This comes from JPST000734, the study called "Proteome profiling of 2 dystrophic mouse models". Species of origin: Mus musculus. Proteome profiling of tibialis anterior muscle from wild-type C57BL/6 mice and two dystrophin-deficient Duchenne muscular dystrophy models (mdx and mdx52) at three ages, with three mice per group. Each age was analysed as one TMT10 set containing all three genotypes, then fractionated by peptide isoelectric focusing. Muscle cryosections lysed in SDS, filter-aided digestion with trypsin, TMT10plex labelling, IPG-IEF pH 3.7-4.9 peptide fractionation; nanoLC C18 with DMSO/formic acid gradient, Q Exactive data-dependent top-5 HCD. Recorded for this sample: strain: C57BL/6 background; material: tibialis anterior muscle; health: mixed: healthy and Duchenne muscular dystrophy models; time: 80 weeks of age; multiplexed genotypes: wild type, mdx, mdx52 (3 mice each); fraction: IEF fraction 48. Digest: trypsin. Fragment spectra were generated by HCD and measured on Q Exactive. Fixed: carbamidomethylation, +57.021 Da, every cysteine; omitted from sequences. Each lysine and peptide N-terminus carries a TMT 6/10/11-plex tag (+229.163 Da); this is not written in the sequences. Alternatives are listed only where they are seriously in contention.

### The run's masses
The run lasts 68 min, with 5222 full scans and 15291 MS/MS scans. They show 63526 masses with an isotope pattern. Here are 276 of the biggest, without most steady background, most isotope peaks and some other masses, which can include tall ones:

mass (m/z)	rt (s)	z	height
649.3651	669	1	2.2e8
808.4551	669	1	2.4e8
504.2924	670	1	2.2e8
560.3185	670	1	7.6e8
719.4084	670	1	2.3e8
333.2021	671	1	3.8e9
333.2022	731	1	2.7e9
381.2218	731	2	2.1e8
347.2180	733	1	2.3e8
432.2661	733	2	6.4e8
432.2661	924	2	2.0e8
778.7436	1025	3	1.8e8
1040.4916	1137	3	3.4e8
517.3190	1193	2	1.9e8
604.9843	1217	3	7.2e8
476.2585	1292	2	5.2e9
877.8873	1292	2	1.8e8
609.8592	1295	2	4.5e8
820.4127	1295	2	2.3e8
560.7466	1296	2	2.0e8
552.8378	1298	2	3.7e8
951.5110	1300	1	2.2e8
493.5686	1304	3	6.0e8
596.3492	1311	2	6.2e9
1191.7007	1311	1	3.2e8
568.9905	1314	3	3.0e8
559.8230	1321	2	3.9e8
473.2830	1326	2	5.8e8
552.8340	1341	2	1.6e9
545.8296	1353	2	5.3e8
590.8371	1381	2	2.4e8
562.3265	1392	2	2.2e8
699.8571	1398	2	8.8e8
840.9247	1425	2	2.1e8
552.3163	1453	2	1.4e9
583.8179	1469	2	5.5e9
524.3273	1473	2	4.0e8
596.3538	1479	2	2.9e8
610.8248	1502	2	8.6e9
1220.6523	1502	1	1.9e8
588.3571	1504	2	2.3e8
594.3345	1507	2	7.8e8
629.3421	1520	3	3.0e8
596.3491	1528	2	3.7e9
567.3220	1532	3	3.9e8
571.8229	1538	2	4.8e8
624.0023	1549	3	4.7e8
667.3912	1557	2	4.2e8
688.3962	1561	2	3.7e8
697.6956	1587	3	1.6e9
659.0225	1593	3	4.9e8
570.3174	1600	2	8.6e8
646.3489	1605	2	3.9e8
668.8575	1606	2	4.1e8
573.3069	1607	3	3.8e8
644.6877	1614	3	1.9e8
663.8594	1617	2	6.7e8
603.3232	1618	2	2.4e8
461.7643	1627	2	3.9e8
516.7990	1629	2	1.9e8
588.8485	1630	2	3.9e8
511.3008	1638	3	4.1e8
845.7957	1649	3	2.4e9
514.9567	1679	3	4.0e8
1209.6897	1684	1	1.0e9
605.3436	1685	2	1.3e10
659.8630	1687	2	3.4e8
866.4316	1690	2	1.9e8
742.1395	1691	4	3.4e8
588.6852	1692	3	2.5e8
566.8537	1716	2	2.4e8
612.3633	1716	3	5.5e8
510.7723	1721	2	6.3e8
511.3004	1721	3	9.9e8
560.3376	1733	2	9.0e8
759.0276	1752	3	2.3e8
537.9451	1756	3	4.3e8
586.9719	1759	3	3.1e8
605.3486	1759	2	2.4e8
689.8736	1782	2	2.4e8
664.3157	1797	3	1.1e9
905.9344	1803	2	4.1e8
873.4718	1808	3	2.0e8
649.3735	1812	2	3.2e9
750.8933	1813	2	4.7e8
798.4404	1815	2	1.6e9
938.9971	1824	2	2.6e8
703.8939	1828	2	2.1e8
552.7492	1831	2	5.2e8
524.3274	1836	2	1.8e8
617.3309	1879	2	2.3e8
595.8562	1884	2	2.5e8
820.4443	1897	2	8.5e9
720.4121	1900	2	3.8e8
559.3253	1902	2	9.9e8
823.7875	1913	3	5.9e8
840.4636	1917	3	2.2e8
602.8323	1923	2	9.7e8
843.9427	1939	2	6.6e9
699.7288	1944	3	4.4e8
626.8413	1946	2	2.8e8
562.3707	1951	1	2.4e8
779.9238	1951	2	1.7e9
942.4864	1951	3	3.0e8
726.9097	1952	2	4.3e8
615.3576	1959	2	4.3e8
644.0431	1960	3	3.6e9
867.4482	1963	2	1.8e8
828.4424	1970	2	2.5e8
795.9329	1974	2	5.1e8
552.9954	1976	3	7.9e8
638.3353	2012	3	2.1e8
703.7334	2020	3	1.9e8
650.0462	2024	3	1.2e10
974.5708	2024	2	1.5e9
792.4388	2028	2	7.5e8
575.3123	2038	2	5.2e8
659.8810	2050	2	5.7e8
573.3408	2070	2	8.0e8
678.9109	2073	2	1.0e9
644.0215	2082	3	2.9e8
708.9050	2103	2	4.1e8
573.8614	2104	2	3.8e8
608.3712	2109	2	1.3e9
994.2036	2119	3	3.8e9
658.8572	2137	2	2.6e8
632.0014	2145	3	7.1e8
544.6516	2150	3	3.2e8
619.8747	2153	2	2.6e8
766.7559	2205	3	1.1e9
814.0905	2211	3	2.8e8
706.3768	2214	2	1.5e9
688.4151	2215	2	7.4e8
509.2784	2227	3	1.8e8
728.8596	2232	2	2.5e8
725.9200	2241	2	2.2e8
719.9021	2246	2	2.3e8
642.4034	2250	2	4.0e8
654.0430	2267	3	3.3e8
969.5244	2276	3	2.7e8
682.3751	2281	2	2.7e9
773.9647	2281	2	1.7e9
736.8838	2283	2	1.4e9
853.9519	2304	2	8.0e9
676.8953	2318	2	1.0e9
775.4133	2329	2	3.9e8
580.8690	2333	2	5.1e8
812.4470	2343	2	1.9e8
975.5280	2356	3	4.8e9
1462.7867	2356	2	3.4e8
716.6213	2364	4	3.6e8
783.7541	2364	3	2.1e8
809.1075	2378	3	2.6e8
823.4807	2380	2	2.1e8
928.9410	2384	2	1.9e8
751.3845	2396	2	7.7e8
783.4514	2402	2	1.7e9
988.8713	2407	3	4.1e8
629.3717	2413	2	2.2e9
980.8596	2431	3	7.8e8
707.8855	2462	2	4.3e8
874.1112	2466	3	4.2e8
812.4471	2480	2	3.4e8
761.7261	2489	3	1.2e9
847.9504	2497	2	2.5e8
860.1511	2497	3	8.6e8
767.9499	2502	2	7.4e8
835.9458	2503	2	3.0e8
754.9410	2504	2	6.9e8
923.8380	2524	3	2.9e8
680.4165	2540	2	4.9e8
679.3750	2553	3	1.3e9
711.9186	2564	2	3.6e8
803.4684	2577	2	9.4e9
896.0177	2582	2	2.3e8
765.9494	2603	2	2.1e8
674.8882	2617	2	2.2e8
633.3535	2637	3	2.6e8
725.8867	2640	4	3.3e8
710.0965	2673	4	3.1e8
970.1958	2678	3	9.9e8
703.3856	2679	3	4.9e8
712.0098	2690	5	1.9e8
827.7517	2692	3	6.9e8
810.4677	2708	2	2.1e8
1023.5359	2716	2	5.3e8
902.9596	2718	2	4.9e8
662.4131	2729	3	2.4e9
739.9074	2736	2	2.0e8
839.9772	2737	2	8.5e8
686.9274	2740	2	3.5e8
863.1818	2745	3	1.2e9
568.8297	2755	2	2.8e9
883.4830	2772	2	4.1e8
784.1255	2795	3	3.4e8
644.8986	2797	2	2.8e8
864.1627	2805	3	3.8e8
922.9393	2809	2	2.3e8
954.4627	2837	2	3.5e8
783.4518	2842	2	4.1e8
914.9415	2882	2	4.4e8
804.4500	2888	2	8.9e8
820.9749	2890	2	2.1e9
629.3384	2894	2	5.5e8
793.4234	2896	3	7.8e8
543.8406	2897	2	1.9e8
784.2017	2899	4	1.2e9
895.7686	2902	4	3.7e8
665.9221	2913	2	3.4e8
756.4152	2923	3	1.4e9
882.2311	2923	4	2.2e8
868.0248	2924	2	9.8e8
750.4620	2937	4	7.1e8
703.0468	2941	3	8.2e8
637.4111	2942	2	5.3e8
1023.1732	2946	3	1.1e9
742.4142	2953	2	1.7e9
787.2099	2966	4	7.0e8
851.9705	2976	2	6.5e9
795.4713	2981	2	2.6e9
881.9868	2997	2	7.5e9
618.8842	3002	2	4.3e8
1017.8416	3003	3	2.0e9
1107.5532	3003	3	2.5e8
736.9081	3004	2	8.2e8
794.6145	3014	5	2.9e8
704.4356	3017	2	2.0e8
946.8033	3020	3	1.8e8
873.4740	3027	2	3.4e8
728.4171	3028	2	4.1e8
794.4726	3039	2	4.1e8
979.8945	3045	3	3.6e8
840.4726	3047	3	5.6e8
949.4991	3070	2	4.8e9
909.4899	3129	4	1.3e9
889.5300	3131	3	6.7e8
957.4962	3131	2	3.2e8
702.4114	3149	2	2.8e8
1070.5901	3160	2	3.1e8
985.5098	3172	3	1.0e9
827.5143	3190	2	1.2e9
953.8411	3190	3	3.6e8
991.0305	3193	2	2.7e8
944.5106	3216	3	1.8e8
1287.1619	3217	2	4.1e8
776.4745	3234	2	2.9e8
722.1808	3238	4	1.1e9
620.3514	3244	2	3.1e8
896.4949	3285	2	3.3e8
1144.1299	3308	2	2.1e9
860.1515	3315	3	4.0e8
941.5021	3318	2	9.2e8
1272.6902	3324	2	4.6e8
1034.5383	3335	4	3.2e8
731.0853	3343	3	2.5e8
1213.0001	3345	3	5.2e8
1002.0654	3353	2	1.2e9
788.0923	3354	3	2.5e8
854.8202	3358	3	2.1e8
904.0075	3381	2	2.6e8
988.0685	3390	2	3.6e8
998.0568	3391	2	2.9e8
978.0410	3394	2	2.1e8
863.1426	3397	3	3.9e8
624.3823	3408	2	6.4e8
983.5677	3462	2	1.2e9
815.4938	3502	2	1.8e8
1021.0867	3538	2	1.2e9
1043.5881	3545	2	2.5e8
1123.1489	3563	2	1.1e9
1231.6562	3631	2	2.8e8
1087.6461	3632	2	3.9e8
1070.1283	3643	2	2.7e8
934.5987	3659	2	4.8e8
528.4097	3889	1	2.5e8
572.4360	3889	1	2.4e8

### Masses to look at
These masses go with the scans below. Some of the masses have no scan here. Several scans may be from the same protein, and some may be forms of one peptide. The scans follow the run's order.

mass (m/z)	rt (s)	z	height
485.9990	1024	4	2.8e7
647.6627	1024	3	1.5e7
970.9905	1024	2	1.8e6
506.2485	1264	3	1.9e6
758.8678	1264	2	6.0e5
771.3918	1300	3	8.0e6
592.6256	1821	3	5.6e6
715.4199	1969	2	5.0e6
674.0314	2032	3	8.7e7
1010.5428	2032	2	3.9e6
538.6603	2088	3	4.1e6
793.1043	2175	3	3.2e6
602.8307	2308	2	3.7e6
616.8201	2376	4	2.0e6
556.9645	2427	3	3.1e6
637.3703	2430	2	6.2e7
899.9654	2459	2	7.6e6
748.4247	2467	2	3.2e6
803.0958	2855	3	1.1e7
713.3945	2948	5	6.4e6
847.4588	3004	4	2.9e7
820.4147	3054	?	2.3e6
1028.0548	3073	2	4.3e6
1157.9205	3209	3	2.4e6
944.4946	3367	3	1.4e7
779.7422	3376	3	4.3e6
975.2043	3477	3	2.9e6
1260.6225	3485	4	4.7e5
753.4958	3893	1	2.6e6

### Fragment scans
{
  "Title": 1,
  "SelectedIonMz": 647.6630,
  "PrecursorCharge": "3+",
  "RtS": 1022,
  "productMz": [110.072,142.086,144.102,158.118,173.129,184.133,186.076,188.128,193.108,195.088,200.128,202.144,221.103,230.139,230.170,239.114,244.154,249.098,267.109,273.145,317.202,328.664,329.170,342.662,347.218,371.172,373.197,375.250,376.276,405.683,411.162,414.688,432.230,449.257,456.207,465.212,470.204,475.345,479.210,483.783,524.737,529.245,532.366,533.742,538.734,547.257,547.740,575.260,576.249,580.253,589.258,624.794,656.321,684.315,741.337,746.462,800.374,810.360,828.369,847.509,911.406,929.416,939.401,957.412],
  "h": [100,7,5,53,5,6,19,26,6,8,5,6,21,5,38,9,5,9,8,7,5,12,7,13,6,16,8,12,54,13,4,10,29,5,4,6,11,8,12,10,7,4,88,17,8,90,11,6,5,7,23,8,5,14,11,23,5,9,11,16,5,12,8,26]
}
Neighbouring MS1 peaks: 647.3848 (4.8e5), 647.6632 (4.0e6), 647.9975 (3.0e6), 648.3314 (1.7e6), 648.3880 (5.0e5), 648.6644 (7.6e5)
Top candidate: SDDHGSEHTVDGVK (confident)
Protein: Carbonic anhydrase 3 (Ca3, P16015)
Peaks accounted for: 110.072 (immonium H) | 195.088 (int(HG)) | 221.103 (int(HT-H2O)) | 230.170 (cleaved tag) | 239.114 (int(HT)) | 249.098 (int(EH-H2O)) | 267.109 (int(EH)) | 317.202 (b1) | 342.662 (b4++) | 371.172 (b5++) | 376.276 (y1) | 405.683 (b6-H2O++) | 411.162 (int(HGSE)) | 414.688 (b6++) | 432.230 (b2) | 470.204 (b7-H2O++) | 475.345 (y2) | 479.210 (b7++) | 483.783 (y7-H2O++) | 529.245 (b3-H2O) | 532.366 (y3) | 538.734 (b8-H2O++) | 547.257 (b3) | 547.740 (b8++) | 589.258 (b9-H2O++) | 656.321 (a4) | 684.315 (b4) | 741.337 (b5) | 746.462 (y5) | 800.374 (a6) | 810.360 (b6-H2O) | 828.369 (b6) | 847.509 (y6) | 929.416 (a7) | 939.401 (b7-H2O) | 957.412 (b7)

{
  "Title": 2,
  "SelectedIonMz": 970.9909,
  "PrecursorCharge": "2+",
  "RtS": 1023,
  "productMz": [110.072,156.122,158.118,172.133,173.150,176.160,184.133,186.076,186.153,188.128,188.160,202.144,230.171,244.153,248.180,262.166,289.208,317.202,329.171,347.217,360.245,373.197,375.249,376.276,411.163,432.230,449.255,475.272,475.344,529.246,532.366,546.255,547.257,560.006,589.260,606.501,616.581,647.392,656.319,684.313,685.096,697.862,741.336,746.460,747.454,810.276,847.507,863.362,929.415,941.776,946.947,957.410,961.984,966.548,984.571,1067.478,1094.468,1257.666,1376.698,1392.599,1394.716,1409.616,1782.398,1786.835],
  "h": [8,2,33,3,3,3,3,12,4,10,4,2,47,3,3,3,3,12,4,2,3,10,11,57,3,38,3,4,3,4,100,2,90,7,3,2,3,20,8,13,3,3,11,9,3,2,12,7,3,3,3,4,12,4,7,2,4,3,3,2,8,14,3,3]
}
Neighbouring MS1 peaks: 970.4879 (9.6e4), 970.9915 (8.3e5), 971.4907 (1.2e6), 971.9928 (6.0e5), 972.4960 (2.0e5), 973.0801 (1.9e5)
The same neutral mass as scan 1, at another charge and at about the same time. Shared peaks include that scan's b4, b5, b7, y1, y2, y3, y5 and y6.
Top candidate: SDDHGSEHTVDGVK (confident)
Protein: Carbonic anhydrase 3 (Ca3, P16015)
Peaks accounted for: 110.072 (immonium H) | 230.171 (cleaved tag) | 289.208 (a1) | 317.202 (b1) | 376.276 (y1) | 411.163 (int(HGSE)) | 432.230 (b2) | 475.344 (y2) | 529.246 (b3-H2O) | 532.366 (y3) | 547.257 (b3) | 589.260 (b9-H2O++) | 647.392 (y4) | 656.319 (a4) | 684.313 (b4) | 697.862 (y11++) | 741.336 (b5) | 746.460 (y5) | 847.507 (y6) | 929.415 (a7) | 957.410 (b7) | 961.984 (p-H2O++) | 966.548 (y7-H2O) | 984.571 (y7) | 1094.468 (b8) | 1257.666 (y10) | 1376.698 (y11-H2O) | 1394.716 (y11) | 1409.616 (b11)

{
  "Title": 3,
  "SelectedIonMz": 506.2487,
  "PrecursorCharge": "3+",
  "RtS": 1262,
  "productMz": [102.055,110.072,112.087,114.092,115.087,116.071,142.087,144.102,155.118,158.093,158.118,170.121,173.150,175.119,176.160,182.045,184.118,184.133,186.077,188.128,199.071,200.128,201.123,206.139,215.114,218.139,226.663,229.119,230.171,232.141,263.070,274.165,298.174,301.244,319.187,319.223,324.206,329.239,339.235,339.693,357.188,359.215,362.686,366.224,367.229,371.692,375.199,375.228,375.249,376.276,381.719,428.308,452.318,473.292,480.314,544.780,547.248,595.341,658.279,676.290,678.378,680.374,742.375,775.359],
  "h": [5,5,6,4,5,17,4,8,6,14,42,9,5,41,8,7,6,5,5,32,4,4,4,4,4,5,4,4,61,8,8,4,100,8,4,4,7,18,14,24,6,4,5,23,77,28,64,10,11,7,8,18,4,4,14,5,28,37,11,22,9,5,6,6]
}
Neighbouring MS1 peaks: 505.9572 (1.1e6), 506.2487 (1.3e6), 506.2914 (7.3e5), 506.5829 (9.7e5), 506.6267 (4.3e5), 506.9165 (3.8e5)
Top candidate: HIDM[+15.9949]VEGDE[+14.0157]GR (fairly confident)
Protein: Hexokinase-2 (Hk2, O08528)
Peaks accounted for: 102.055 (immonium E) | 110.072 (immonium H) | 112.087 (immonium R-NH3) | 158.093 (y1-NH3) | 175.119 (y1) | 184.118 (b1++) | 201.123 (int(ID-CO)) | 215.114 (y2-NH3) | 229.119 (int(ID)) | 230.171 (cleaved tag) | 232.141 (y2) | 263.070 (int(DM[+15.9949])) | 298.174 (b3++) | 339.235 (a1) | 357.188 (y3-H2O) | 362.686 (b4-H2O++) | 367.229 (b1) | 371.692 (b4++) | 375.199 (y3) | 452.318 (a2) | 480.314 (b2) | 547.248 (y5) | 595.341 (b3) | 658.279 (y6-H2O) | 676.290 (y6) | 678.378 (b4-CH4SO) | 742.375 (b4) | 775.359 (y7)

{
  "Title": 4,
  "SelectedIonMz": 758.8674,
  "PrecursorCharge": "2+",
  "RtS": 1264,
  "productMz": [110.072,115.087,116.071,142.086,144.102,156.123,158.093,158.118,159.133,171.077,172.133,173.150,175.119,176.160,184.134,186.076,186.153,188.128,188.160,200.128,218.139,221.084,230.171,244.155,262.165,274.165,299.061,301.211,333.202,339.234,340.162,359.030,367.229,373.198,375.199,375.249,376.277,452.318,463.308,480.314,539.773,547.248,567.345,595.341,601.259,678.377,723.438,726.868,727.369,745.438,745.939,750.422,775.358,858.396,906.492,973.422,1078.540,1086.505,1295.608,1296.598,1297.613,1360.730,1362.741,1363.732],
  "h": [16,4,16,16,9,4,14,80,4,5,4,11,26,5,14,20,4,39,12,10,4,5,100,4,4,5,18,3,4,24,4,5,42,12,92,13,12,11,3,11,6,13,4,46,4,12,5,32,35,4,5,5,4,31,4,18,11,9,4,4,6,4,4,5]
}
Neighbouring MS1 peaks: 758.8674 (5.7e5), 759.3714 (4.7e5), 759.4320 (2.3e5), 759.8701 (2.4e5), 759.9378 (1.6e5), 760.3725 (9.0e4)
The same neutral mass as scan 3, in a different charge state and at about the same time. Recurring here: scan 3's b1, b2, b3, y1, y3, y5 and y7.
Top candidate: HIDM[+15.9949]VEGDE[+14.0157]GR (fairly confident)
Protein: Hexokinase-2 (Hk2, O08528)
Peaks accounted for: 110.072 (immonium H) | 158.093 (y1-NH3) | 175.119 (y1) | 230.171 (cleaved tag) | 339.234 (a1) | 367.229 (b1) | 375.199 (y3) | 452.318 (a2) | 480.314 (b2) | 547.248 (y5) | 567.345 (a3) | 595.341 (b3) | 678.377 (b4-CH4SO) | 726.868 (p-CH4SO++) | 727.369 (p-CH4SO++ 13C) | 775.358 (y7) | 858.396 (y8-CH4SO) | 906.492 (b6-CH4SO) | 973.422 (y9-CH4SO) | 1078.540 (b8-CH4SO) | 1086.505 (y10-CH4SO)

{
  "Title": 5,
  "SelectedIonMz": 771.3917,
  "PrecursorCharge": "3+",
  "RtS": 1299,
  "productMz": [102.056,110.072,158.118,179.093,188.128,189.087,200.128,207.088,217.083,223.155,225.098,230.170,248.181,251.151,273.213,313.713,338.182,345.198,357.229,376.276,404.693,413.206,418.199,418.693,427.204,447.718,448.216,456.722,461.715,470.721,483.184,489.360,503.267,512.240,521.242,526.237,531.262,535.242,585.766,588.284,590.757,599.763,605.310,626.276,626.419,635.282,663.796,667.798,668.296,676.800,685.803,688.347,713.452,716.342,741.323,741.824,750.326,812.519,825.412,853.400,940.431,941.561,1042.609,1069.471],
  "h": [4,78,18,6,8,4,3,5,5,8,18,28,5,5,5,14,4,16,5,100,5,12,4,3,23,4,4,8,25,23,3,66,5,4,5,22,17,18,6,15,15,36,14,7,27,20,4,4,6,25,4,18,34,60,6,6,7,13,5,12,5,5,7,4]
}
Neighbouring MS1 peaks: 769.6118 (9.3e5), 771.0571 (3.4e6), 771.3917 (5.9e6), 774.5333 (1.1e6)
Top candidate: DGEGQHSEEATEVSHIK at M+1 (confident)
Protein: Actin-binding Rho-activating protein (Abra, Q8BUZ1)
Peaks accounted for: 102.056 (immonium E) | 110.072 (immonium H) | 189.087 (int(SE-CO)) | 207.088 (int(HS-H2O)) | 217.083 (int(SE)) | 223.155 (int(HI-CO)) | 225.098 (int(HS)) | 230.170 (cleaved tag) | 251.151 (int(HI)) | 313.713 (y3++) | 338.182 (int(SHI)) | 345.198 (b1) | 357.229 (y4++) | 376.276 (y1) | 418.199 (b6-H2O++) | 418.693 (b6-NH3++) | 427.204 (b6++) | 461.715 (b7-H2O++) | 470.721 (b7++) | 483.184 (int(HSEE)) | 489.360 (y2) | 503.267 (a3) | 526.237 (b8-H2O++) | 531.262 (b3) | 535.242 (b8++) | 588.284 (b4) | 590.757 (b9-H2O++) | 599.763 (b9++) | 626.276 (b10-H2O++) | 626.419 (y3) | 635.282 (b10++) | 676.800 (b11-H2O++) | 685.803 (b11++) | 688.347 (a5) | 713.452 (y4) | 716.342 (b5) | 741.323 (b12-H2O++) | 741.824 (b12-H2O++ 13C) | 750.326 (b12++) | 812.519 (y5) | 825.412 (a6) | 853.400 (b6) | 940.431 (b7) | 941.561 (y6) | 1042.609 (y7) | 1069.471 (b8)

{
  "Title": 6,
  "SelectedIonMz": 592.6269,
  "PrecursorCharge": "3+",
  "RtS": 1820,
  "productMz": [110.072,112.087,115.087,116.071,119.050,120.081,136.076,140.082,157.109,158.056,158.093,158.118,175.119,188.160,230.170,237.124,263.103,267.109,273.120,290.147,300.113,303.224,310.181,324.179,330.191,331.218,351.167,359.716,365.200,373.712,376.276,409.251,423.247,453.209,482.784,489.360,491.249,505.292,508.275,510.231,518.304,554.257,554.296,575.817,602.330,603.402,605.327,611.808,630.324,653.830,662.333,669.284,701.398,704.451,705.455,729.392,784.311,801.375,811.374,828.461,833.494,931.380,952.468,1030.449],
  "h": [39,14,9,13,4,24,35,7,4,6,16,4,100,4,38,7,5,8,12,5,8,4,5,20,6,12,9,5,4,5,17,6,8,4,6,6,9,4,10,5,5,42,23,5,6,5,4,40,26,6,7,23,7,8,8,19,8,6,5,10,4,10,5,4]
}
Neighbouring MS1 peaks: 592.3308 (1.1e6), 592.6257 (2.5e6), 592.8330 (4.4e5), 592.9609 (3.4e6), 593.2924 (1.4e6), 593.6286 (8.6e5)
Top candidate: TCRVVFDDTYDR (confident)
Protein: Carbonic anhydrase 3 (Ca3, P16015)
Peaks accounted for: 112.087 (immonium R-NH3) | 120.081 (immonium F) | 136.076 (immonium Y) | 157.109 (y1-H2O) | 158.093 (y1-NH3) | 175.119 (y1) | 230.170 (cleaved tag) | 263.103 (int(FD)) | 273.120 (y2-NH3) | 290.147 (y2) | 303.224 (a1) | 324.179 (b3++) | 331.218 (b1) | 365.200 (b4-NH3++) | 373.712 (b4++) | 423.247 (b5++) | 453.209 (y3) | 491.249 (b2) | 554.257 (y4) | 554.296 (b7++) | 611.808 (b8++) | 630.324 (b3-NH3) | 662.333 (b9++) | 669.284 (y5) | 729.392 (b4-NH3) | 784.311 (y6) | 801.375 (b11++) | 828.461 (b5-NH3) | 931.380 (y7) | 1030.449 (y8)

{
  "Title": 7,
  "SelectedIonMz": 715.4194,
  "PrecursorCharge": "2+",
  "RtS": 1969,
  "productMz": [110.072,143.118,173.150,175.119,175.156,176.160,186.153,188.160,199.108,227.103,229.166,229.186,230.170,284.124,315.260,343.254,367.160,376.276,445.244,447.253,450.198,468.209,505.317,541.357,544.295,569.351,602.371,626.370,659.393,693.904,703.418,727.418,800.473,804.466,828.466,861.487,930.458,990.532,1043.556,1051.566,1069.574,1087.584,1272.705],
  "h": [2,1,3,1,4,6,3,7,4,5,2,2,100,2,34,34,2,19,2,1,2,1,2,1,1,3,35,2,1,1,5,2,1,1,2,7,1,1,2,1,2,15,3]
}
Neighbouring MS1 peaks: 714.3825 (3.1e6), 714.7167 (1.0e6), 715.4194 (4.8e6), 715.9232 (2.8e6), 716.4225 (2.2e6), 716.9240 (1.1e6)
Top candidate: LPEGTTPEK (confident)
Protein: Serotransferrin (Tf, Q921I1)
Peaks accounted for: 199.108 (int(TP)) | 227.103 (int(PE)) | 230.170 (cleaved tag) | 284.124 (int(PEG)) | 315.260 (a1) | 343.254 (b1) | 376.276 (y1) | 505.317 (y2) | 541.357 (a3) | 544.295 (y8++) | 569.351 (b3) | 602.371 (y3) | 626.370 (b4) | 703.418 (y4) | 727.418 (b5) | 800.473 (a6) | 804.466 (y5) | 828.466 (b6) | 861.487 (y6) | 990.532 (y7) | 1069.574 (y8-H2O) | 1087.584 (y8)

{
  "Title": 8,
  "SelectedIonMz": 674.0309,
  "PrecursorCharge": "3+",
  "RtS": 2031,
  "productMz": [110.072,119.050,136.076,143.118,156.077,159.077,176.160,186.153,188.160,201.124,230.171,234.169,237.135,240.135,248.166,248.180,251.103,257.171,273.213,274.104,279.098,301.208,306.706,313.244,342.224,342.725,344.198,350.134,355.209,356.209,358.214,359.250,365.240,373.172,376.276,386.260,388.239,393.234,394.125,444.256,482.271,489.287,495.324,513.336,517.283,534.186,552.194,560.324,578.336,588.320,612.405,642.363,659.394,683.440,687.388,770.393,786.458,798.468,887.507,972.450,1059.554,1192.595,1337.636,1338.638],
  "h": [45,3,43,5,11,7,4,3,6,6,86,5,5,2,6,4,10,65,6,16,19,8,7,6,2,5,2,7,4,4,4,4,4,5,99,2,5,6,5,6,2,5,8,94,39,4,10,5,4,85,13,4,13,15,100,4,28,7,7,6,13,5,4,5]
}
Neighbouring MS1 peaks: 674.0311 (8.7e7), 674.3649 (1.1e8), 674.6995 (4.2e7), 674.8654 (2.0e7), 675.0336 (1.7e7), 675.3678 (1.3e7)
Top candidate: ASEAVVTGDYDAVHK (confident)
Protein: Myomesin-3 (Myom3, A2ABU4)
Peaks accounted for: 110.072 (immonium H) | 136.076 (immonium Y) | 159.077 (int(TG)) | 201.124 (int(VT)) | 230.171 (cleaved tag) | 237.135 (int(VH)) | 251.103 (int(DY-CO)) | 257.171 (y2++) | 273.213 (a1) | 274.104 (int(TGD)) | 279.098 (int(DY)) | 301.208 (b1) | 306.706 (y3++) | 342.224 (y4++) | 350.134 (int(YDA)) | 359.250 (y1-NH3) | 373.172 (int(VTGD)) | 376.276 (y1) | 388.239 (b2) | 394.125 (int(DYD)) | 489.287 (a3) | 495.324 (y2-H2O) | 513.336 (y2) | 517.283 (b3) | 560.324 (a4) | 588.320 (b4) | 612.405 (y3) | 659.394 (a5) | 683.440 (y4) | 687.388 (b5) | 786.458 (b6) | 798.468 (y5) | 887.507 (b7) | 1059.554 (b9) | 1337.636 (b11) | 1338.638 (b11 13C)

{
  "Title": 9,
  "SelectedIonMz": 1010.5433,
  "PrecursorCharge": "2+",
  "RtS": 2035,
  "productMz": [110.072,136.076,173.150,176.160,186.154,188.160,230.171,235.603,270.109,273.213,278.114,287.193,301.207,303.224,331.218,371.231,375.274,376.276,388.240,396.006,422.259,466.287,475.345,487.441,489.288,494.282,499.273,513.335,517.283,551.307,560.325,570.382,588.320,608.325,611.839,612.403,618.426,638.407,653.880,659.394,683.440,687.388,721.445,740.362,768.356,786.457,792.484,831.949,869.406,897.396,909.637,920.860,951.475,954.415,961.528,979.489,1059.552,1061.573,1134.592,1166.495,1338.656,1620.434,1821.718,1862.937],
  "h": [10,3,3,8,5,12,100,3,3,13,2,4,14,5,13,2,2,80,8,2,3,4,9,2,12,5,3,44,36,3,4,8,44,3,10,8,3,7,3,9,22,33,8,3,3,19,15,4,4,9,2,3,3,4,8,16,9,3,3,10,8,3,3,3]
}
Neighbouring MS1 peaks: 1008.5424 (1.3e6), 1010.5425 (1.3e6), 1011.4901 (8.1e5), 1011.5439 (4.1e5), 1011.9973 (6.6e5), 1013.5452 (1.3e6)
Same neutral mass as scan 8, at another charge and at about the same time. The peaks in common include that scan's b4, b5, b6, b9, y1, y2, y3 and y4.
Top candidate: ASEAVVTGDYDAVHK (confident)
Protein: Myomesin-3 (Myom3, A2ABU4)
Peaks accounted for: 110.072 (immonium H) | 136.076 (immonium Y) | 230.171 (cleaved tag) | 273.213 (a1) | 301.207 (b1) | 371.231 (int(AVVT)) | 376.276 (y1) | 388.240 (b2) | 489.288 (a3) | 499.273 (b3-H2O) | 513.335 (y2) | 517.283 (b3) | 560.325 (a4) | 588.320 (b4) | 612.403 (y3) | 659.394 (a5) | 683.440 (y4) | 687.388 (b5) | 786.457 (b6) | 961.528 (y6) | 1059.552 (b9)

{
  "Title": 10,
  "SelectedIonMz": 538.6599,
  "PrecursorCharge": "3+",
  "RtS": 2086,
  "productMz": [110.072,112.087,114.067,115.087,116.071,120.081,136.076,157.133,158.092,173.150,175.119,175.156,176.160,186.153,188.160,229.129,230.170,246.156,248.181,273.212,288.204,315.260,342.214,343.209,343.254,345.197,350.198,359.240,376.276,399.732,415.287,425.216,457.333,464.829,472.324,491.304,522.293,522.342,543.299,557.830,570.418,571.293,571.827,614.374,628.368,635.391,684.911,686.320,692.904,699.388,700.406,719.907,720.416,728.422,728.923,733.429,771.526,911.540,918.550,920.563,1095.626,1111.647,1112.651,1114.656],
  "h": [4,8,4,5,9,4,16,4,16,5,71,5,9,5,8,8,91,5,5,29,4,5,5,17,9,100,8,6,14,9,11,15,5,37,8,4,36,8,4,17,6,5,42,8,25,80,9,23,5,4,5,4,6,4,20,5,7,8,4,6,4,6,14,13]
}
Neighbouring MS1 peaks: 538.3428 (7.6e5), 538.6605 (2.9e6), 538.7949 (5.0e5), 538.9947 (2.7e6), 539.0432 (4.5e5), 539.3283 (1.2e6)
Top candidate: DPEDKVILAR (confident)
Protein: Transmembrane emp24 domain-containing protein 9 (Tmed9, Q99KF1)
Peaks accounted for: 112.087 (immonium R-NH3) | 158.092 (y1-NH3) | 175.119 (y1) | 229.129 (y2-NH3) | 230.170 (cleaved tag) | 246.156 (y2) | 342.214 (y3-NH3) | 345.197 (b1) | 359.240 (y3) | 457.333 (int(KV)) | 464.829 (y6++) | 472.324 (y4) | 522.293 (b5++) | 522.342 (y7++) | 543.299 (a3) | 570.418 (int(KVI)) | 571.293 (b3) | 571.827 (b6++) | 628.368 (b7++) | 635.391 (y9++) | 684.911 (b8++) | 686.320 (b4) | 699.388 (int(PEDK)) | 911.540 (int(PEDKVI))

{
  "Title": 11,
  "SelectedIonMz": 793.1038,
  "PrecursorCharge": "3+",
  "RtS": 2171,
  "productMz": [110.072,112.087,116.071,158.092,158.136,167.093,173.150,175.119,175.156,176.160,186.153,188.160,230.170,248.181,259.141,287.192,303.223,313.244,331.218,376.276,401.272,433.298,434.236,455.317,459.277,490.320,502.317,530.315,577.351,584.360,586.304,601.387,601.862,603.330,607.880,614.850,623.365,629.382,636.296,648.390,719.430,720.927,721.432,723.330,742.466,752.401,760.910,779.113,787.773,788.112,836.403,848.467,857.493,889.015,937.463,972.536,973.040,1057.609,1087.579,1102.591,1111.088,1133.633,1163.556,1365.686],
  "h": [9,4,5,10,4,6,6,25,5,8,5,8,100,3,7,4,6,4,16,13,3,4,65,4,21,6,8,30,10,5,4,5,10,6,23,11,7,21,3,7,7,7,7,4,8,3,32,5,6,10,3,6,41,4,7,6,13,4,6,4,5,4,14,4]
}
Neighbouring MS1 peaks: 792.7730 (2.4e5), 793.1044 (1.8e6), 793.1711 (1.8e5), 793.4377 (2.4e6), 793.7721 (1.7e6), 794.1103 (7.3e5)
Top candidate: TQAVLDKPETLSSDASTR (confident)
Protein: Very long-chain specific acyl-CoA dehydrogenase, mitochondrial (Acadvl, P50544)
Peaks accounted for: 112.087 (immonium R-NH3) | 158.092 (y1-NH3) | 175.119 (y1) | 230.170 (cleaved tag) | 259.141 (y2-NH3) | 303.223 (a1) | 331.218 (b1) | 434.236 (y4) | 455.317 (int(KP)) | 459.277 (b2) | 502.317 (a3) | 530.315 (b3) | 584.360 (int(KPE)) | 601.387 (a4) | 607.880 (b7++) | 629.382 (b4) | 636.296 (y6) | 720.927 (b9++) | 721.432 (b9++ 13C) | 723.330 (y7) | 742.466 (b5) | 752.401 (y12-NH3++) | 760.910 (y12++) | 836.403 (y8) | 857.493 (b6) | 937.463 (y9) | 972.536 (b14++) | 973.040 (b14++ 13C) | 1163.556 (y11)

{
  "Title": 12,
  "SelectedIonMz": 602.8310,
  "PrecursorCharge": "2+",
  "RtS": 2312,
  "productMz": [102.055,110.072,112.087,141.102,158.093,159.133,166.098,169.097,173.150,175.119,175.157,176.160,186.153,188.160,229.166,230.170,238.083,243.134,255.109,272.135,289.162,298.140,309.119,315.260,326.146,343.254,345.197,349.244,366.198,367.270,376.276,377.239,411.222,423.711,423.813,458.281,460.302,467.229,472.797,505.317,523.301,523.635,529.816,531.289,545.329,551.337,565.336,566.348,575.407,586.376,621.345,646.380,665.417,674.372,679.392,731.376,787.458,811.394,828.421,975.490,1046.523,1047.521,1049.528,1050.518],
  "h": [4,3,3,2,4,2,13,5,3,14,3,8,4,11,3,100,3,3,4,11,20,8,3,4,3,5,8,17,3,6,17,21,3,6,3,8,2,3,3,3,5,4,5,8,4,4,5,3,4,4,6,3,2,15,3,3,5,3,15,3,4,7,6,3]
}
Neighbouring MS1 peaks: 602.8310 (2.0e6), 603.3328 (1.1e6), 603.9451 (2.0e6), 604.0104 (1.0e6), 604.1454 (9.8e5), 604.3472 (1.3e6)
Top candidate: FPAELENR (confident)
Protein: Golgin subfamily A member 7 (Golga7, Q91W53)
Peaks accounted for: 102.055 (immonium E) | 112.087 (immonium R-NH3) | 158.093 (y1-NH3) | 175.119 (y1) | 230.170 (cleaved tag) | 272.135 (y2-NH3) | 289.162 (y2) | 298.140 (int(PAE)) | 349.244 (a1) | 377.239 (b1) | 411.222 (int(PAEL)) | 531.289 (y4) | 545.329 (b3) | 646.380 (a4) | 674.372 (b4) | 731.376 (y6) | 787.458 (b5) | 811.394 (y7-NH3) | 828.421 (y7)

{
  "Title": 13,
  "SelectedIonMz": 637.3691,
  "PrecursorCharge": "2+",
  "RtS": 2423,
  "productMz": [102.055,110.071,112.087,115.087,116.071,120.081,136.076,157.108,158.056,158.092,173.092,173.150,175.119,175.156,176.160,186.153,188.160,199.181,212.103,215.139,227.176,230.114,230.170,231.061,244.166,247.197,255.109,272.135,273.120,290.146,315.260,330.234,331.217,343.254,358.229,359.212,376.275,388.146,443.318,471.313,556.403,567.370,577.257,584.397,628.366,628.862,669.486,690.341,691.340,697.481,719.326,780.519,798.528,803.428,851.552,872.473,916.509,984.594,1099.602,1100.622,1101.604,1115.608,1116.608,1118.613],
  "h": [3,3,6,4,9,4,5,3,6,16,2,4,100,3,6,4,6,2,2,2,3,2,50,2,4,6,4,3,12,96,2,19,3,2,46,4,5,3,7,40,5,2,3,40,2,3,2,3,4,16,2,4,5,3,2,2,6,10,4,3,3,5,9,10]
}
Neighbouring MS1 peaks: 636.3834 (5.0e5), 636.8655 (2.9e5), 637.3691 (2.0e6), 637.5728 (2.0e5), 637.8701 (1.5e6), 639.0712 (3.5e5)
Top candidate: QLLLTADDR (confident)
Protein: Fructose-bisphosphate aldolase A (Aldoa, P05064)
Peaks accounted for: 112.087 (immonium R-NH3) | 157.108 (y1-H2O) | 158.092 (y1-NH3) | 173.092 (int(TA)) | 175.119 (y1) | 199.181 (int(LL-CO)) | 215.139 (int(LT)) | 227.176 (int(LL)) | 230.170 (cleaved tag) | 231.061 (int(DD)) | 272.135 (y2-H2O) | 273.120 (y2-NH3) | 290.146 (y2) | 330.234 (a1) | 358.229 (b1) | 388.146 (y3-NH3) | 443.318 (a2) | 471.313 (b2) | 556.403 (a3) | 567.370 (b3-NH3) | 577.257 (y5) | 584.397 (b3) | 628.366 (p-H2O++) | 628.862 (p-NH3++) | 669.486 (a4) | 690.341 (y6) | 697.481 (b4) | 780.519 (b5-H2O) | 798.528 (b5) | 803.428 (y7) | 851.552 (b6-H2O) | 916.509 (y8) | 984.594 (b7)

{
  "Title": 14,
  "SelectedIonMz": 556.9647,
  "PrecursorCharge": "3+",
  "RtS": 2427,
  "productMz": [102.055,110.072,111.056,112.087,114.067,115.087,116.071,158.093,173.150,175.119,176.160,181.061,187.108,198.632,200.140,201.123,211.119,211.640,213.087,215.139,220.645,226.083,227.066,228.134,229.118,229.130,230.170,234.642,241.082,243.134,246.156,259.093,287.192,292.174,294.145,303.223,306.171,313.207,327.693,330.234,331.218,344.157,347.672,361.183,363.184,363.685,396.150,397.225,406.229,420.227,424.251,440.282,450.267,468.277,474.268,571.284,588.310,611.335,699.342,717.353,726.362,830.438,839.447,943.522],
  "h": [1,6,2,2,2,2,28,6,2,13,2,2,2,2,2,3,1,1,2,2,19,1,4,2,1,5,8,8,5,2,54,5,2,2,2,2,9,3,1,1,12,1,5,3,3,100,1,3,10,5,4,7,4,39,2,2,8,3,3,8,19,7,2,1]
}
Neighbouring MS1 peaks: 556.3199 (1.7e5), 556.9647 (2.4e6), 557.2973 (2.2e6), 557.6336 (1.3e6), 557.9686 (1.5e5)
Top candidate: THE[+14.0157]DILENLDAR (fairly confident)
Protein: 3-mercaptopyruvate sulfurtransferase (Mpst, Q99J99)
Peaks accounted for: 102.055 (immonium E) | 110.072 (immonium H) | 112.087 (immonium R-NH3) | 158.093 (y1-NH3) | 175.119 (y1) | 200.140 (int(NL-CO)) | 201.123 (int(DI-CO)) | 215.139 (int(LE-CO)) | 228.134 (int(NL)) | 229.118 (int(DI)) | 229.130 (y2-NH3) | 230.170 (cleaved tag) | 234.642 (b2++) | 241.082 (int(E[+14.0157]D-H2O)) | 243.134 (int(LE)) | 246.156 (y2) | 259.093 (int(E[+14.0157]D)) | 303.223 (a1) | 306.171 (b3++) | 331.218 (b1) | 344.157 (y3-NH3) | 361.183 (y3) | 363.685 (b4++) | 396.150 (int(HE[+14.0157]D)) | 420.227 (b5++) | 440.282 (a2) | 450.267 (b2-H2O) | 468.277 (b2) | 474.268 (y4) | 571.284 (y5-NH3) | 588.310 (y5) | 611.335 (b3) | 699.342 (y6-H2O) | 717.353 (y6) | 726.362 (b4) | 830.438 (y7) | 839.447 (b5) | 943.522 (y8)

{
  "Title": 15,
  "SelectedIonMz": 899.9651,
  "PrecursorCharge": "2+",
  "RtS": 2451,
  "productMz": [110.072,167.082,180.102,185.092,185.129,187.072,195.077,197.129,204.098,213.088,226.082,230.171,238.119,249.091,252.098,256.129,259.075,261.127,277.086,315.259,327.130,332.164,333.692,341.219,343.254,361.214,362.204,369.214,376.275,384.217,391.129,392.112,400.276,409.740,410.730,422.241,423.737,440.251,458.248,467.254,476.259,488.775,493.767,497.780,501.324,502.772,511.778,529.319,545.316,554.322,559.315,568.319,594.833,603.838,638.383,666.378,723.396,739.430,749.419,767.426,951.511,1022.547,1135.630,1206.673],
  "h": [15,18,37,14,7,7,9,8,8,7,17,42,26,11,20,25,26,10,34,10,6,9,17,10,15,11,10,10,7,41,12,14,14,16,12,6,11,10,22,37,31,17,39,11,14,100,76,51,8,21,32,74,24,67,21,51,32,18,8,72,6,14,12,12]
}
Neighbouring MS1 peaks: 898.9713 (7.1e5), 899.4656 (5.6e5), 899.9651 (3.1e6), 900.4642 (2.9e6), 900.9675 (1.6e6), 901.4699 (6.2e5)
Top candidate: IGEHTPSALAIM[+15.9949]ENA (confident)
Protein: Fructose-bisphosphate aldolase A (Aldoa, P05064)
Peaks accounted for: 110.072 (immonium H) | 167.082 (int(PS-H2O)) | 185.092 (int(PS)) | 185.129 (int(AL)) | 187.072 (y2-NH3) | 204.098 (y2) | 230.171 (cleaved tag) | 238.119 (int(PSA-H2O)) | 249.091 (int(M[+15.9949]E-CO)) | 256.129 (int(PSA)) | 259.075 (int(M[+15.9949]E-H2O)) | 261.127 (int(IM[+15.9949])) | 277.086 (int(M[+15.9949]E)) | 315.259 (a1) | 332.164 (int(AIM[+15.9949])) | 343.254 (b1) | 369.214 (int(PSAL)) | 391.129 (int(M[+15.9949]EN)) | 400.276 (b2) | 440.251 (int(PSALA)) | 467.254 (b7-H2O++) | 476.259 (b7++) | 501.324 (a3) | 502.772 (b8-H2O++) | 511.778 (b8++) | 529.319 (b3) | 559.315 (b9-H2O++) | 568.319 (b9++) | 594.833 (b10-H2O++) | 603.838 (b10++) | 638.383 (a4) | 666.378 (b4) | 739.430 (a5) | 749.419 (b5-H2O) | 767.426 (b5) | 951.511 (b7) | 1022.547 (b8) | 1135.630 (b9) | 1206.673 (b10)

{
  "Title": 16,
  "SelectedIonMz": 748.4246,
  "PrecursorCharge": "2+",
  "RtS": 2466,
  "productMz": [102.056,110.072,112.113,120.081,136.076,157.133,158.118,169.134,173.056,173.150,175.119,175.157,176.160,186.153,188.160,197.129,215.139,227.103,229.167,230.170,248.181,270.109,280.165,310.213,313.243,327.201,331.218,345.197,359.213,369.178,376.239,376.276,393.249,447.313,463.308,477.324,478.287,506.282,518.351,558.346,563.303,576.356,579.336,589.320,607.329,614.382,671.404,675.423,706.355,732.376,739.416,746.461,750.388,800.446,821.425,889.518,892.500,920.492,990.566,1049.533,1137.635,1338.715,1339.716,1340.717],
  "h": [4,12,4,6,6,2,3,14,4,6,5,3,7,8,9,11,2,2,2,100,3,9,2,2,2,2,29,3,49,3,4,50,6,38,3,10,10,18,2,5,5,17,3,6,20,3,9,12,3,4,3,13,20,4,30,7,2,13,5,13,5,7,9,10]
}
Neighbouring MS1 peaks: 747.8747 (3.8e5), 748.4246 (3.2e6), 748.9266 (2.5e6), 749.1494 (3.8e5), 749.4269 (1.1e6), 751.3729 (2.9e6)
Top candidate: EFTE[+14.0157]AVEAK (fairly confident)
Protein: Prohibitin 1 (Phb1, P67778)
Peaks accounted for: 102.056 (immonium E) | 120.081 (immonium F) | 230.170 (cleaved tag) | 331.218 (a1) | 359.213 (b1) | 376.276 (y1) | 447.313 (y2) | 478.287 (a2) | 506.282 (b2) | 558.346 (y3-H2O) | 576.356 (y3) | 579.336 (a3) | 589.320 (b3-H2O) | 607.329 (b3) | 675.423 (y4) | 732.376 (b4-H2O) | 739.416 (p-H2O++) | 746.461 (y5) | 750.388 (b4) | 821.425 (b5) | 889.518 (y6) | 892.500 (a6) | 920.492 (b6) | 990.566 (y7) | 1049.533 (b7) | 1137.635 (y8)

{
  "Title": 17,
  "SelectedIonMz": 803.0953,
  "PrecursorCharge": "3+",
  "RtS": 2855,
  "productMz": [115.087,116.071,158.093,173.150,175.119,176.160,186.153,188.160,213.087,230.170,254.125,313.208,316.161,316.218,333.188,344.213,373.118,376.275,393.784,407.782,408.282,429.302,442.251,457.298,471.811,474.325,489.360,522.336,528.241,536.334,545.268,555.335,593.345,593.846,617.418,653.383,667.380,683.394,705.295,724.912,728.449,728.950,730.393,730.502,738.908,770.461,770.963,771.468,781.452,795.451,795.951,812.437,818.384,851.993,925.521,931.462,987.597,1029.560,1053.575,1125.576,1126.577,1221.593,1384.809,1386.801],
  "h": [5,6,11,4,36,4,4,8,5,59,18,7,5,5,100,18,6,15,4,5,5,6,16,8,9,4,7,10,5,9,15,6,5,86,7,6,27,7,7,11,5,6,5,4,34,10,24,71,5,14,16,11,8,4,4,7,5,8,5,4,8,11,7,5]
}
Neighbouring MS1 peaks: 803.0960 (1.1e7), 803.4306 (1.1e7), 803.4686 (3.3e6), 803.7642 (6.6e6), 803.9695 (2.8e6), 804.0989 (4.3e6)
Top candidate: NLKQEDFE[+14.0157]LLCPDGTR (fairly confident)
Protein: Serotransferrin (Tf, Q921I1)
Peaks accounted for: 158.093 (y1-NH3) | 175.119 (y1) | 213.087 (int(PD)) | 230.170 (cleaved tag) | 316.161 (y3-NH3) | 316.218 (a1) | 333.188 (y3) | 344.213 (b1) | 373.118 (int(CPD)) | 407.782 (b3++) | 429.302 (a2) | 457.298 (b2) | 471.811 (b4++) | 528.241 (y5-NH3) | 536.334 (b5++) | 545.268 (y5) | 593.846 (b6++) | 667.380 (b7++) | 705.295 (y6) | 728.449 (int(LKQE)) | 730.393 (b8-NH3++) | 738.908 (b8++) | 795.451 (b9++) | 795.951 (b9++ 13C) | 818.384 (y7) | 851.993 (b10++) | 931.462 (y8) | 1221.593 (y10)

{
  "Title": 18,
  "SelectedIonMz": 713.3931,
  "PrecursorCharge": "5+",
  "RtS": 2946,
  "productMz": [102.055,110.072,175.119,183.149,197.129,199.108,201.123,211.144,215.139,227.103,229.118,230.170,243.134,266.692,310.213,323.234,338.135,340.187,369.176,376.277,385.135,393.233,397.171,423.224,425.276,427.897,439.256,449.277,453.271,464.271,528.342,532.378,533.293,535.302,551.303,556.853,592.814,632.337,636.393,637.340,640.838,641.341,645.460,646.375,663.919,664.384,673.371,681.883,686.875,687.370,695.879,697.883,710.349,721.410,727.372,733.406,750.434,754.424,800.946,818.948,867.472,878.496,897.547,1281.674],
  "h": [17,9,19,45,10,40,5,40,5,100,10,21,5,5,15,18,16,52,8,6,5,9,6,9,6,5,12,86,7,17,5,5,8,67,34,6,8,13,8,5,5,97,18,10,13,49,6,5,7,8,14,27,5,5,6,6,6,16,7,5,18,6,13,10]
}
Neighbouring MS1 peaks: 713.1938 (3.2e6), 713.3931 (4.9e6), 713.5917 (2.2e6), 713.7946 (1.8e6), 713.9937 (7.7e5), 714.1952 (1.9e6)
Top candidate: YASICQQNGIVPIVEPGILPDGDHDLKR (fairly confident)
Protein: a variant or close relative of Fructose-bisphosphate aldolase A (Aldoa, P05064)
Peaks accounted for: 102.055 (immonium E) | 110.072 (immonium H) | 175.119 (y1) | 183.149 (int(PI-CO)) | 197.129 (int(VP)) | 199.108 (int(EP-CO)) | 201.123 (int(SI)) | 211.144 (int(PI)) | 227.103 (int(EP)) | 229.118 (int(VE)) | 230.170 (cleaved tag) | 266.692 (y2++) | 310.213 (int(IVP)) | 323.234 (y3++) | 385.135 (int(PDGD)) | 393.233 (b1) | 427.897 (y9+++) | 439.256 (int(PIVE)) | 449.277 (y5++) | 464.271 (b2) | 532.378 (y2) | 533.293 (b3-H2O) | 535.302 (y7++) | 551.303 (b3) | 592.814 (y8++) | 632.337 (y9-H2O++) | 636.393 (a4) | 641.341 (y9++) | 645.460 (y3) | 646.375 (b4-H2O) | 664.384 (b4) | 697.883 (y10++) | 754.424 (y11++) | 897.547 (y5) | 1281.674 (y9)

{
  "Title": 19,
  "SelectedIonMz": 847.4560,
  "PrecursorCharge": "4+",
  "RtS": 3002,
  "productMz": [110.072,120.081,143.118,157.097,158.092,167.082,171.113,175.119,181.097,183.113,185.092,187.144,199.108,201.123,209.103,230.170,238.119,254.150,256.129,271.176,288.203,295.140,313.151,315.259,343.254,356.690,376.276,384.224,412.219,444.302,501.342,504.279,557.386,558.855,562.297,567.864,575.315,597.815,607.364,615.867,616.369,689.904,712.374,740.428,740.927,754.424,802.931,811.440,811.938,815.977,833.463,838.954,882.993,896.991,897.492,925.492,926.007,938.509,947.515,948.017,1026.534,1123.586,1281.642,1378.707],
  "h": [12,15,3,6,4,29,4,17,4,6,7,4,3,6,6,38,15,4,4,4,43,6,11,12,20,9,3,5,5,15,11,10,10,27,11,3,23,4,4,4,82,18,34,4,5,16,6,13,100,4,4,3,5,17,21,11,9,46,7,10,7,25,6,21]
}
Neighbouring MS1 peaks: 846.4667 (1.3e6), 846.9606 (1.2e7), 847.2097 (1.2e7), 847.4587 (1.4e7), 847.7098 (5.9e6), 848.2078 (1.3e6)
Top candidate: ITISKN[+0.9840]DFEDAVTIPSAPTNVHASEIR at M+2 (fairly confident)
Protein: Myomesin-3 (Myom3, A2ABU4)
Peaks accounted for: 110.072 (immonium H) | 120.081 (immonium F) | 143.118 (int(AV-CO)) | 157.097 (int(PS-CO)) | 158.092 (y1-NH3) | 167.082 (int(PS-H2O)) | 171.113 (int(AV)) | 175.119 (y1) | 181.097 (int(PT-H2O)) | 183.113 (int(IS-H2O)) | 185.092 (int(PS)) | 199.108 (int(PT)) | 201.123 (int(IS)) | 209.103 (int(HA)) | 230.170 (cleaved tag) | 238.119 (int(PSA-H2O)) | 256.129 (int(PSA)) | 271.176 (y2-NH3) | 288.203 (y2) | 295.140 (int(PTN-H2O)) | 313.151 (int(PTN)) | 315.259 (a1) | 343.254 (b1) | 356.690 (y6++) | 412.219 (int(PTNV)) | 444.302 (b2) | 501.342 (b5++) | 504.279 (y4) | 557.386 (b3) | 558.855 (b6++) | 562.297 (y10++) | 575.315 (y5) | 597.815 (y11++) | 607.364 (b7-H2O++) | 616.369 (b7++) | 689.904 (b8++) | 712.374 (y6) | 754.424 (b9++) | 802.931 (b10-H2O++) | 811.440 (y7) | 811.938 (b10++) | 896.991 (b12++) | 897.492 (b12++ 13C) | 925.492 (y8) | 938.509 (b13-H2O++) | 947.515 (b13++) | 948.017 (b13++ 13C) | 1026.534 (y9) | 1123.586 (y10) | 1378.707 (y13)

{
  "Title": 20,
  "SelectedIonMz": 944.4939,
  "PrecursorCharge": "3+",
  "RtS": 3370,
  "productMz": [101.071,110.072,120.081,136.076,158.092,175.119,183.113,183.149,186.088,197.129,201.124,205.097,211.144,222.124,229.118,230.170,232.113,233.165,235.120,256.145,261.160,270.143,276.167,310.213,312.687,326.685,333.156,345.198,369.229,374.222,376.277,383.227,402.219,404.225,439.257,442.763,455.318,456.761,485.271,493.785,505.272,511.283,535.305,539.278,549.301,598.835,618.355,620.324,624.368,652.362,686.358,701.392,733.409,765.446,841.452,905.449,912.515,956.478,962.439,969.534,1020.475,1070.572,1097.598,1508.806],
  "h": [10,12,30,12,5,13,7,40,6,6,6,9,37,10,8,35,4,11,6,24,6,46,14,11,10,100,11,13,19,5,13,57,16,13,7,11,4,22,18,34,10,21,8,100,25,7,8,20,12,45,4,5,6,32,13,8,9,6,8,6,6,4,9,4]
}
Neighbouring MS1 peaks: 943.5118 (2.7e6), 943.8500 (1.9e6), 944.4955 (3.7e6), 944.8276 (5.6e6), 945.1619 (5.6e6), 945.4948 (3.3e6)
Top candidate: DGHLLFGQVPLVEIDGM[+15.9949]M[+15.9949]LTQTR (confident)
Protein: Glutathione S-transferase A4 (Gsta4, P24472)
Peaks accounted for: 101.071 (immonium Q) | 110.072 (immonium H) | 120.081 (immonium F) | 158.092 (y1-NH3) | 175.119 (y1) | 183.149 (int(PL-CO)) | 186.088 (int(GQ)) | 197.129 (int(VP)) | 201.124 (int(VE-CO)) | 205.097 (int(FG)) | 211.144 (int(PL)) | 229.118 (int(VE)) | 230.170 (cleaved tag) | 233.165 (int(LF-CO)) | 261.160 (int(LF)) | 270.143 (b3++) | 276.167 (y2) | 310.213 (int(VPL)) | 326.685 (b4++) | 333.156 (int(FGQ)) | 345.198 (b1) | 374.222 (a2) | 383.227 (b5++) | 402.219 (b2) | 404.225 (y3) | 439.257 (int(PLVE)) | 456.761 (b6++) | 485.271 (b7++) | 505.272 (y4) | 511.283 (a3) | 539.278 (b3) | 549.301 (b8++) | 598.835 (b9++) | 618.355 (y5) | 624.368 (a4) | 652.362 (b4) | 701.392 (y6-CH4SO) | 765.446 (b5) | 905.449 (y8-CH4SO) | 912.515 (b6) | 969.534 (b7) | 1020.475 (y9-CH4SO) | 1097.598 (b8)

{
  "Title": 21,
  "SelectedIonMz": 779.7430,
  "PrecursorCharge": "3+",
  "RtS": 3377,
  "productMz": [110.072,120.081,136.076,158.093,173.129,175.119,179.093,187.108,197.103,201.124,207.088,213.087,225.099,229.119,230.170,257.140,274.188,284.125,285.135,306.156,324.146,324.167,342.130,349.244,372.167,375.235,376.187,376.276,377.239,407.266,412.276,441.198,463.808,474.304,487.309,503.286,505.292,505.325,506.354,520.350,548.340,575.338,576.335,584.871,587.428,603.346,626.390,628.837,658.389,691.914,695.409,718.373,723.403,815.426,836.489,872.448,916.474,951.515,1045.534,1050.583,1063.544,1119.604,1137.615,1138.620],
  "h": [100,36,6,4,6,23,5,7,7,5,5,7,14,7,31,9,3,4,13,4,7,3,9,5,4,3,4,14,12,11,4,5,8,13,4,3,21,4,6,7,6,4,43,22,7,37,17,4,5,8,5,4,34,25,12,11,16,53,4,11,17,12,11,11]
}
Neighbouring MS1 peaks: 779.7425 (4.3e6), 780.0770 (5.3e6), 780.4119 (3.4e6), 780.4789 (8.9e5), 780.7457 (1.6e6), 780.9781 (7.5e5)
Top candidate: FQAFLDVSHFTPDEVTVR (confident)
Protein: Heat shock protein beta-2 (Hspb2, Q99PR8)
Peaks accounted for: 110.072 (immonium H) | 120.081 (immonium F) | 158.093 (y1-NH3) | 173.129 (int(VT-CO)) | 175.119 (y1) | 187.108 (int(VS)) | 197.103 (int(SH-CO)) | 201.124 (int(VT)) | 207.088 (int(SH-H2O)) | 213.087 (int(PD)) | 225.099 (int(SH)) | 229.119 (int(LD)) | 230.170 (cleaved tag) | 257.140 (int(HF-CO)) | 274.188 (y2) | 285.135 (int(HF)) | 306.156 (int(VSH-H2O)) | 324.167 (int(VSH)) | 342.130 (int(PDE)) | 349.244 (a1) | 372.167 (int(SHF)) | 375.235 (y3) | 376.187 (int(FLD)) | 377.239 (b1) | 441.198 (int(PDEV)) | 474.304 (y4) | 548.340 (a3) | 576.335 (b3) | 603.346 (y5) | 628.837 (b9-H2O++) | 695.409 (a4) | 718.373 (y6) | 723.403 (b4) | 815.426 (y7) | 836.489 (b5) | 916.474 (y8) | 951.515 (b6) | 1045.534 (y9-H2O) | 1050.583 (b7) | 1063.544 (y9) | 1119.604 (b8-H2O) | 1137.615 (b8) | 1138.620 (b8 13C)

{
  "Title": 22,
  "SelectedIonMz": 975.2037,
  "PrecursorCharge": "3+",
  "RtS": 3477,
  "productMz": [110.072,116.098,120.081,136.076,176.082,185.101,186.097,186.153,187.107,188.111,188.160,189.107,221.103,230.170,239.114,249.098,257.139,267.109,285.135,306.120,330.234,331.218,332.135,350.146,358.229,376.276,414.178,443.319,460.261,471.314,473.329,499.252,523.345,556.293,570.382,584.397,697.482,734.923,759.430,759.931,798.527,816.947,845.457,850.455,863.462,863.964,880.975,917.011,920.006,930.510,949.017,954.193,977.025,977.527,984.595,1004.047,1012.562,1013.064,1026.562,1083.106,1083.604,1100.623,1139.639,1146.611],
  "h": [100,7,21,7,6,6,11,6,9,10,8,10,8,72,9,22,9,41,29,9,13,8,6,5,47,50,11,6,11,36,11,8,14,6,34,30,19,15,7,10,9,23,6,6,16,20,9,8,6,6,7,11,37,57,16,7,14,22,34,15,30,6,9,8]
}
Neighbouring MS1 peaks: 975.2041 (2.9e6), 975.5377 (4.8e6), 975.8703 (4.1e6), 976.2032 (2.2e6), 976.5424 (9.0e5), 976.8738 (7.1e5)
Relative to scan 13, the neutral mass is about 1649.87 Da heavier. The peaks in common include that scan's b1, b2, b3, b4, b5 and b7.
Top candidate: QLLLTADDRVNPCIGGVILFHETL (confident)
Protein: Fructose-bisphosphate aldolase A (Aldoa, P05064)
Peaks accounted for: 110.072 (immonium H) | 120.081 (immonium F) | 230.170 (cleaved tag) | 330.234 (a1) | 358.229 (b1) | 414.178 (int(FHE)) | 443.319 (a2) | 471.314 (b2) | 499.252 (y4) | 584.397 (b3) | 697.482 (b4) | 734.923 (b11++) | 798.527 (b5) | 863.462 (b13++) | 863.964 (b13++ 13C) | 920.006 (b14++) | 977.025 (b16++) | 977.527 (b16++ 13C) | 984.595 (b7) | 1026.562 (b17++) | 1083.106 (b18++) | 1083.604 (b18++ 13C) | 1139.639 (b19++)

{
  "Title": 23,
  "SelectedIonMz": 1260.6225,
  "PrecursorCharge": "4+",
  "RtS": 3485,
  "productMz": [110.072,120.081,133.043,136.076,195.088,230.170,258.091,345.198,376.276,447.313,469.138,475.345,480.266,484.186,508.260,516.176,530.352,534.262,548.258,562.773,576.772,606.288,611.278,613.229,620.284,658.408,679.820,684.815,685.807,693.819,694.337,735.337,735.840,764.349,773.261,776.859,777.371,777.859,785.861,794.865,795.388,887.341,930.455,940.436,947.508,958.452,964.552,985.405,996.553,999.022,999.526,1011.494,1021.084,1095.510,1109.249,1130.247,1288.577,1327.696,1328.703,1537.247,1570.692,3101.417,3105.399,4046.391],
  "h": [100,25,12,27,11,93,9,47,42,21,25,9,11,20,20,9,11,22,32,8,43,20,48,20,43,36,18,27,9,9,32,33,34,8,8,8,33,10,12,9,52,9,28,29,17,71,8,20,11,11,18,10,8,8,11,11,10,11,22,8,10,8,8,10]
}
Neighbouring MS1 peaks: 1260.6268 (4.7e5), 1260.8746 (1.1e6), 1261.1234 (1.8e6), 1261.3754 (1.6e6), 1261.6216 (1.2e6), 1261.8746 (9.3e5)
Top candidate: DYWTYHGSFTTPPCEECIVWLLLKEPM[+15.9949]TVSSDQM[+15.9949]AK (fairly confident)
Protein: Carbonic anhydrase 3 (Ca3, P16015)
Peaks accounted for: 110.072 (immonium H) | 120.081 (immonium F) | 133.043 (immonium C(cam)) | 136.076 (immonium Y) | 195.088 (int(HG)) | 230.170 (cleaved tag) | 258.091 (int(PC)) | 345.198 (b1) | 376.276 (y1) | 447.313 (y2) | 480.266 (a2) | 484.186 (int(PPCE)) | 508.260 (b2) | 516.176 (int(PCEE)) | 530.352 (y3-CH4SO) | 548.258 (b6++) | 576.772 (b7++) | 611.278 (b8-H2O++) | 613.229 (int(PPCEE)) | 620.284 (b8++) | 658.408 (y4-CH4SO) | 684.815 (b9-H2O++) | 693.819 (b9++) | 694.337 (b3) | 735.337 (b10-H2O++) | 735.840 (b10-H2O++ 13C) | 773.261 (int(PPCEEC)) | 777.371 (b4-H2O) | 785.861 (b11-H2O++) | 794.865 (b11++) | 795.388 (b4) | 930.455 (a5) | 940.436 (b5-H2O) | 958.452 (b5) | 1011.494 (y7) | 1095.510 (b6)

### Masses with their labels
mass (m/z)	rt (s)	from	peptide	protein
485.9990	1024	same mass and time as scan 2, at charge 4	SDDHGSEHTVDGVK	Ca3
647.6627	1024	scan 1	SDDHGSEHTVDGVK	Ca3
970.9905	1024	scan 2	SDDHGSEHTVDGVK	Ca3
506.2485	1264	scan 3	HIDM[+15.9949]VEGDE[+14.0157]GR	Hk2
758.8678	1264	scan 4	HIDM[+15.9949]VEGDE[+14.0157]GR	Hk2
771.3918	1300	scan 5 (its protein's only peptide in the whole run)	DGEGQHSEEATEVSHIK at M+1	Abra (rests on one peptide)
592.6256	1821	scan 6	TCRVVFDDTYDR	Ca3
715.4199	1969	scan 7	LPEGTTPEK	Tf
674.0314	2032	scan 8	ASEAVVTGDYDAVHK	Myom3
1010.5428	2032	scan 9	ASEAVVTGDYDAVHK	Myom3
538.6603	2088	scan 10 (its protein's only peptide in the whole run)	DPEDKVILAR	Tmed9 (rests on one peptide)
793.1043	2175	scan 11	TQAVLDKPETLSSDASTR	Acadvl
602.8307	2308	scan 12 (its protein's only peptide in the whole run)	FPAELENR	Golga7 (rests on one peptide)
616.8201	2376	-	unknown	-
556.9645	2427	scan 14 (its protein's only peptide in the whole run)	THE[+14.0157]DILENLDAR	Mpst (rests on one peptide)
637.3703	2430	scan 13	QLLLTADDR	Aldoa
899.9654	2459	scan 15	IGEHTPSALAIM[+15.9949]ENA	Aldoa
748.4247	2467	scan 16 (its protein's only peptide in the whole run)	EFTE[+14.0157]AVEAK	Phb1 (rests on one peptide)
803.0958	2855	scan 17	NLKQEDFE[+14.0157]LLCPDGTR	Tf
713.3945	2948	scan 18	YASICQQNGIVPIVEPGILPDGDHDLKR	a variant or close relative of Aldoa
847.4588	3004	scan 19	ITISKN[+0.9840]DFEDAVTIPSAPTNVHASEIR at M+2	Myom3
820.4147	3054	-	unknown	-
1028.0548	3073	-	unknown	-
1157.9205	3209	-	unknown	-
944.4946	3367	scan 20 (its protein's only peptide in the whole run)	DGHLLFGQVPLVEIDGM[+15.9949]M[+15.9949]LTQTR	Gsta4 (rests on one peptide)
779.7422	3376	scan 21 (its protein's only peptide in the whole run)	FQAFLDVSHFTPDEVTVR	Hspb2 (rests on one peptide)
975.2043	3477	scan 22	QLLLTADDRVNPCIGGVILFHETL	Aldoa
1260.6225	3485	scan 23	DYWTYHGSFTTPPCEECIVWLLLKEPM[+15.9949]TVSSDQM[+15.9949]AK	Ca3
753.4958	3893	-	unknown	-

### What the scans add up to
- Scans 1, 2, 6 and 23: 3 peptides of Carbonic anhydrase 3 (Ca3, P16015). These scans cover residues 65-76, 100-113 and 189-224 of its 260 residues.
- Scans 7 and 17: 2 peptides of Serotransferrin (Tf, Q921I1). These scans cover residues 573-588 and 659-667 of its 697 residues.
- Scans 8, 9 and 19: 2 peptides of Myomesin-3 (Myom3, A2ABU4). These scans cover residues 462-476 and 488-514 of its 1439 residues.
- Scans 13, 15, 18 and 22: 4 peptides of Fructose-bisphosphate aldolase A (Aldoa, P05064) or of its close relatives.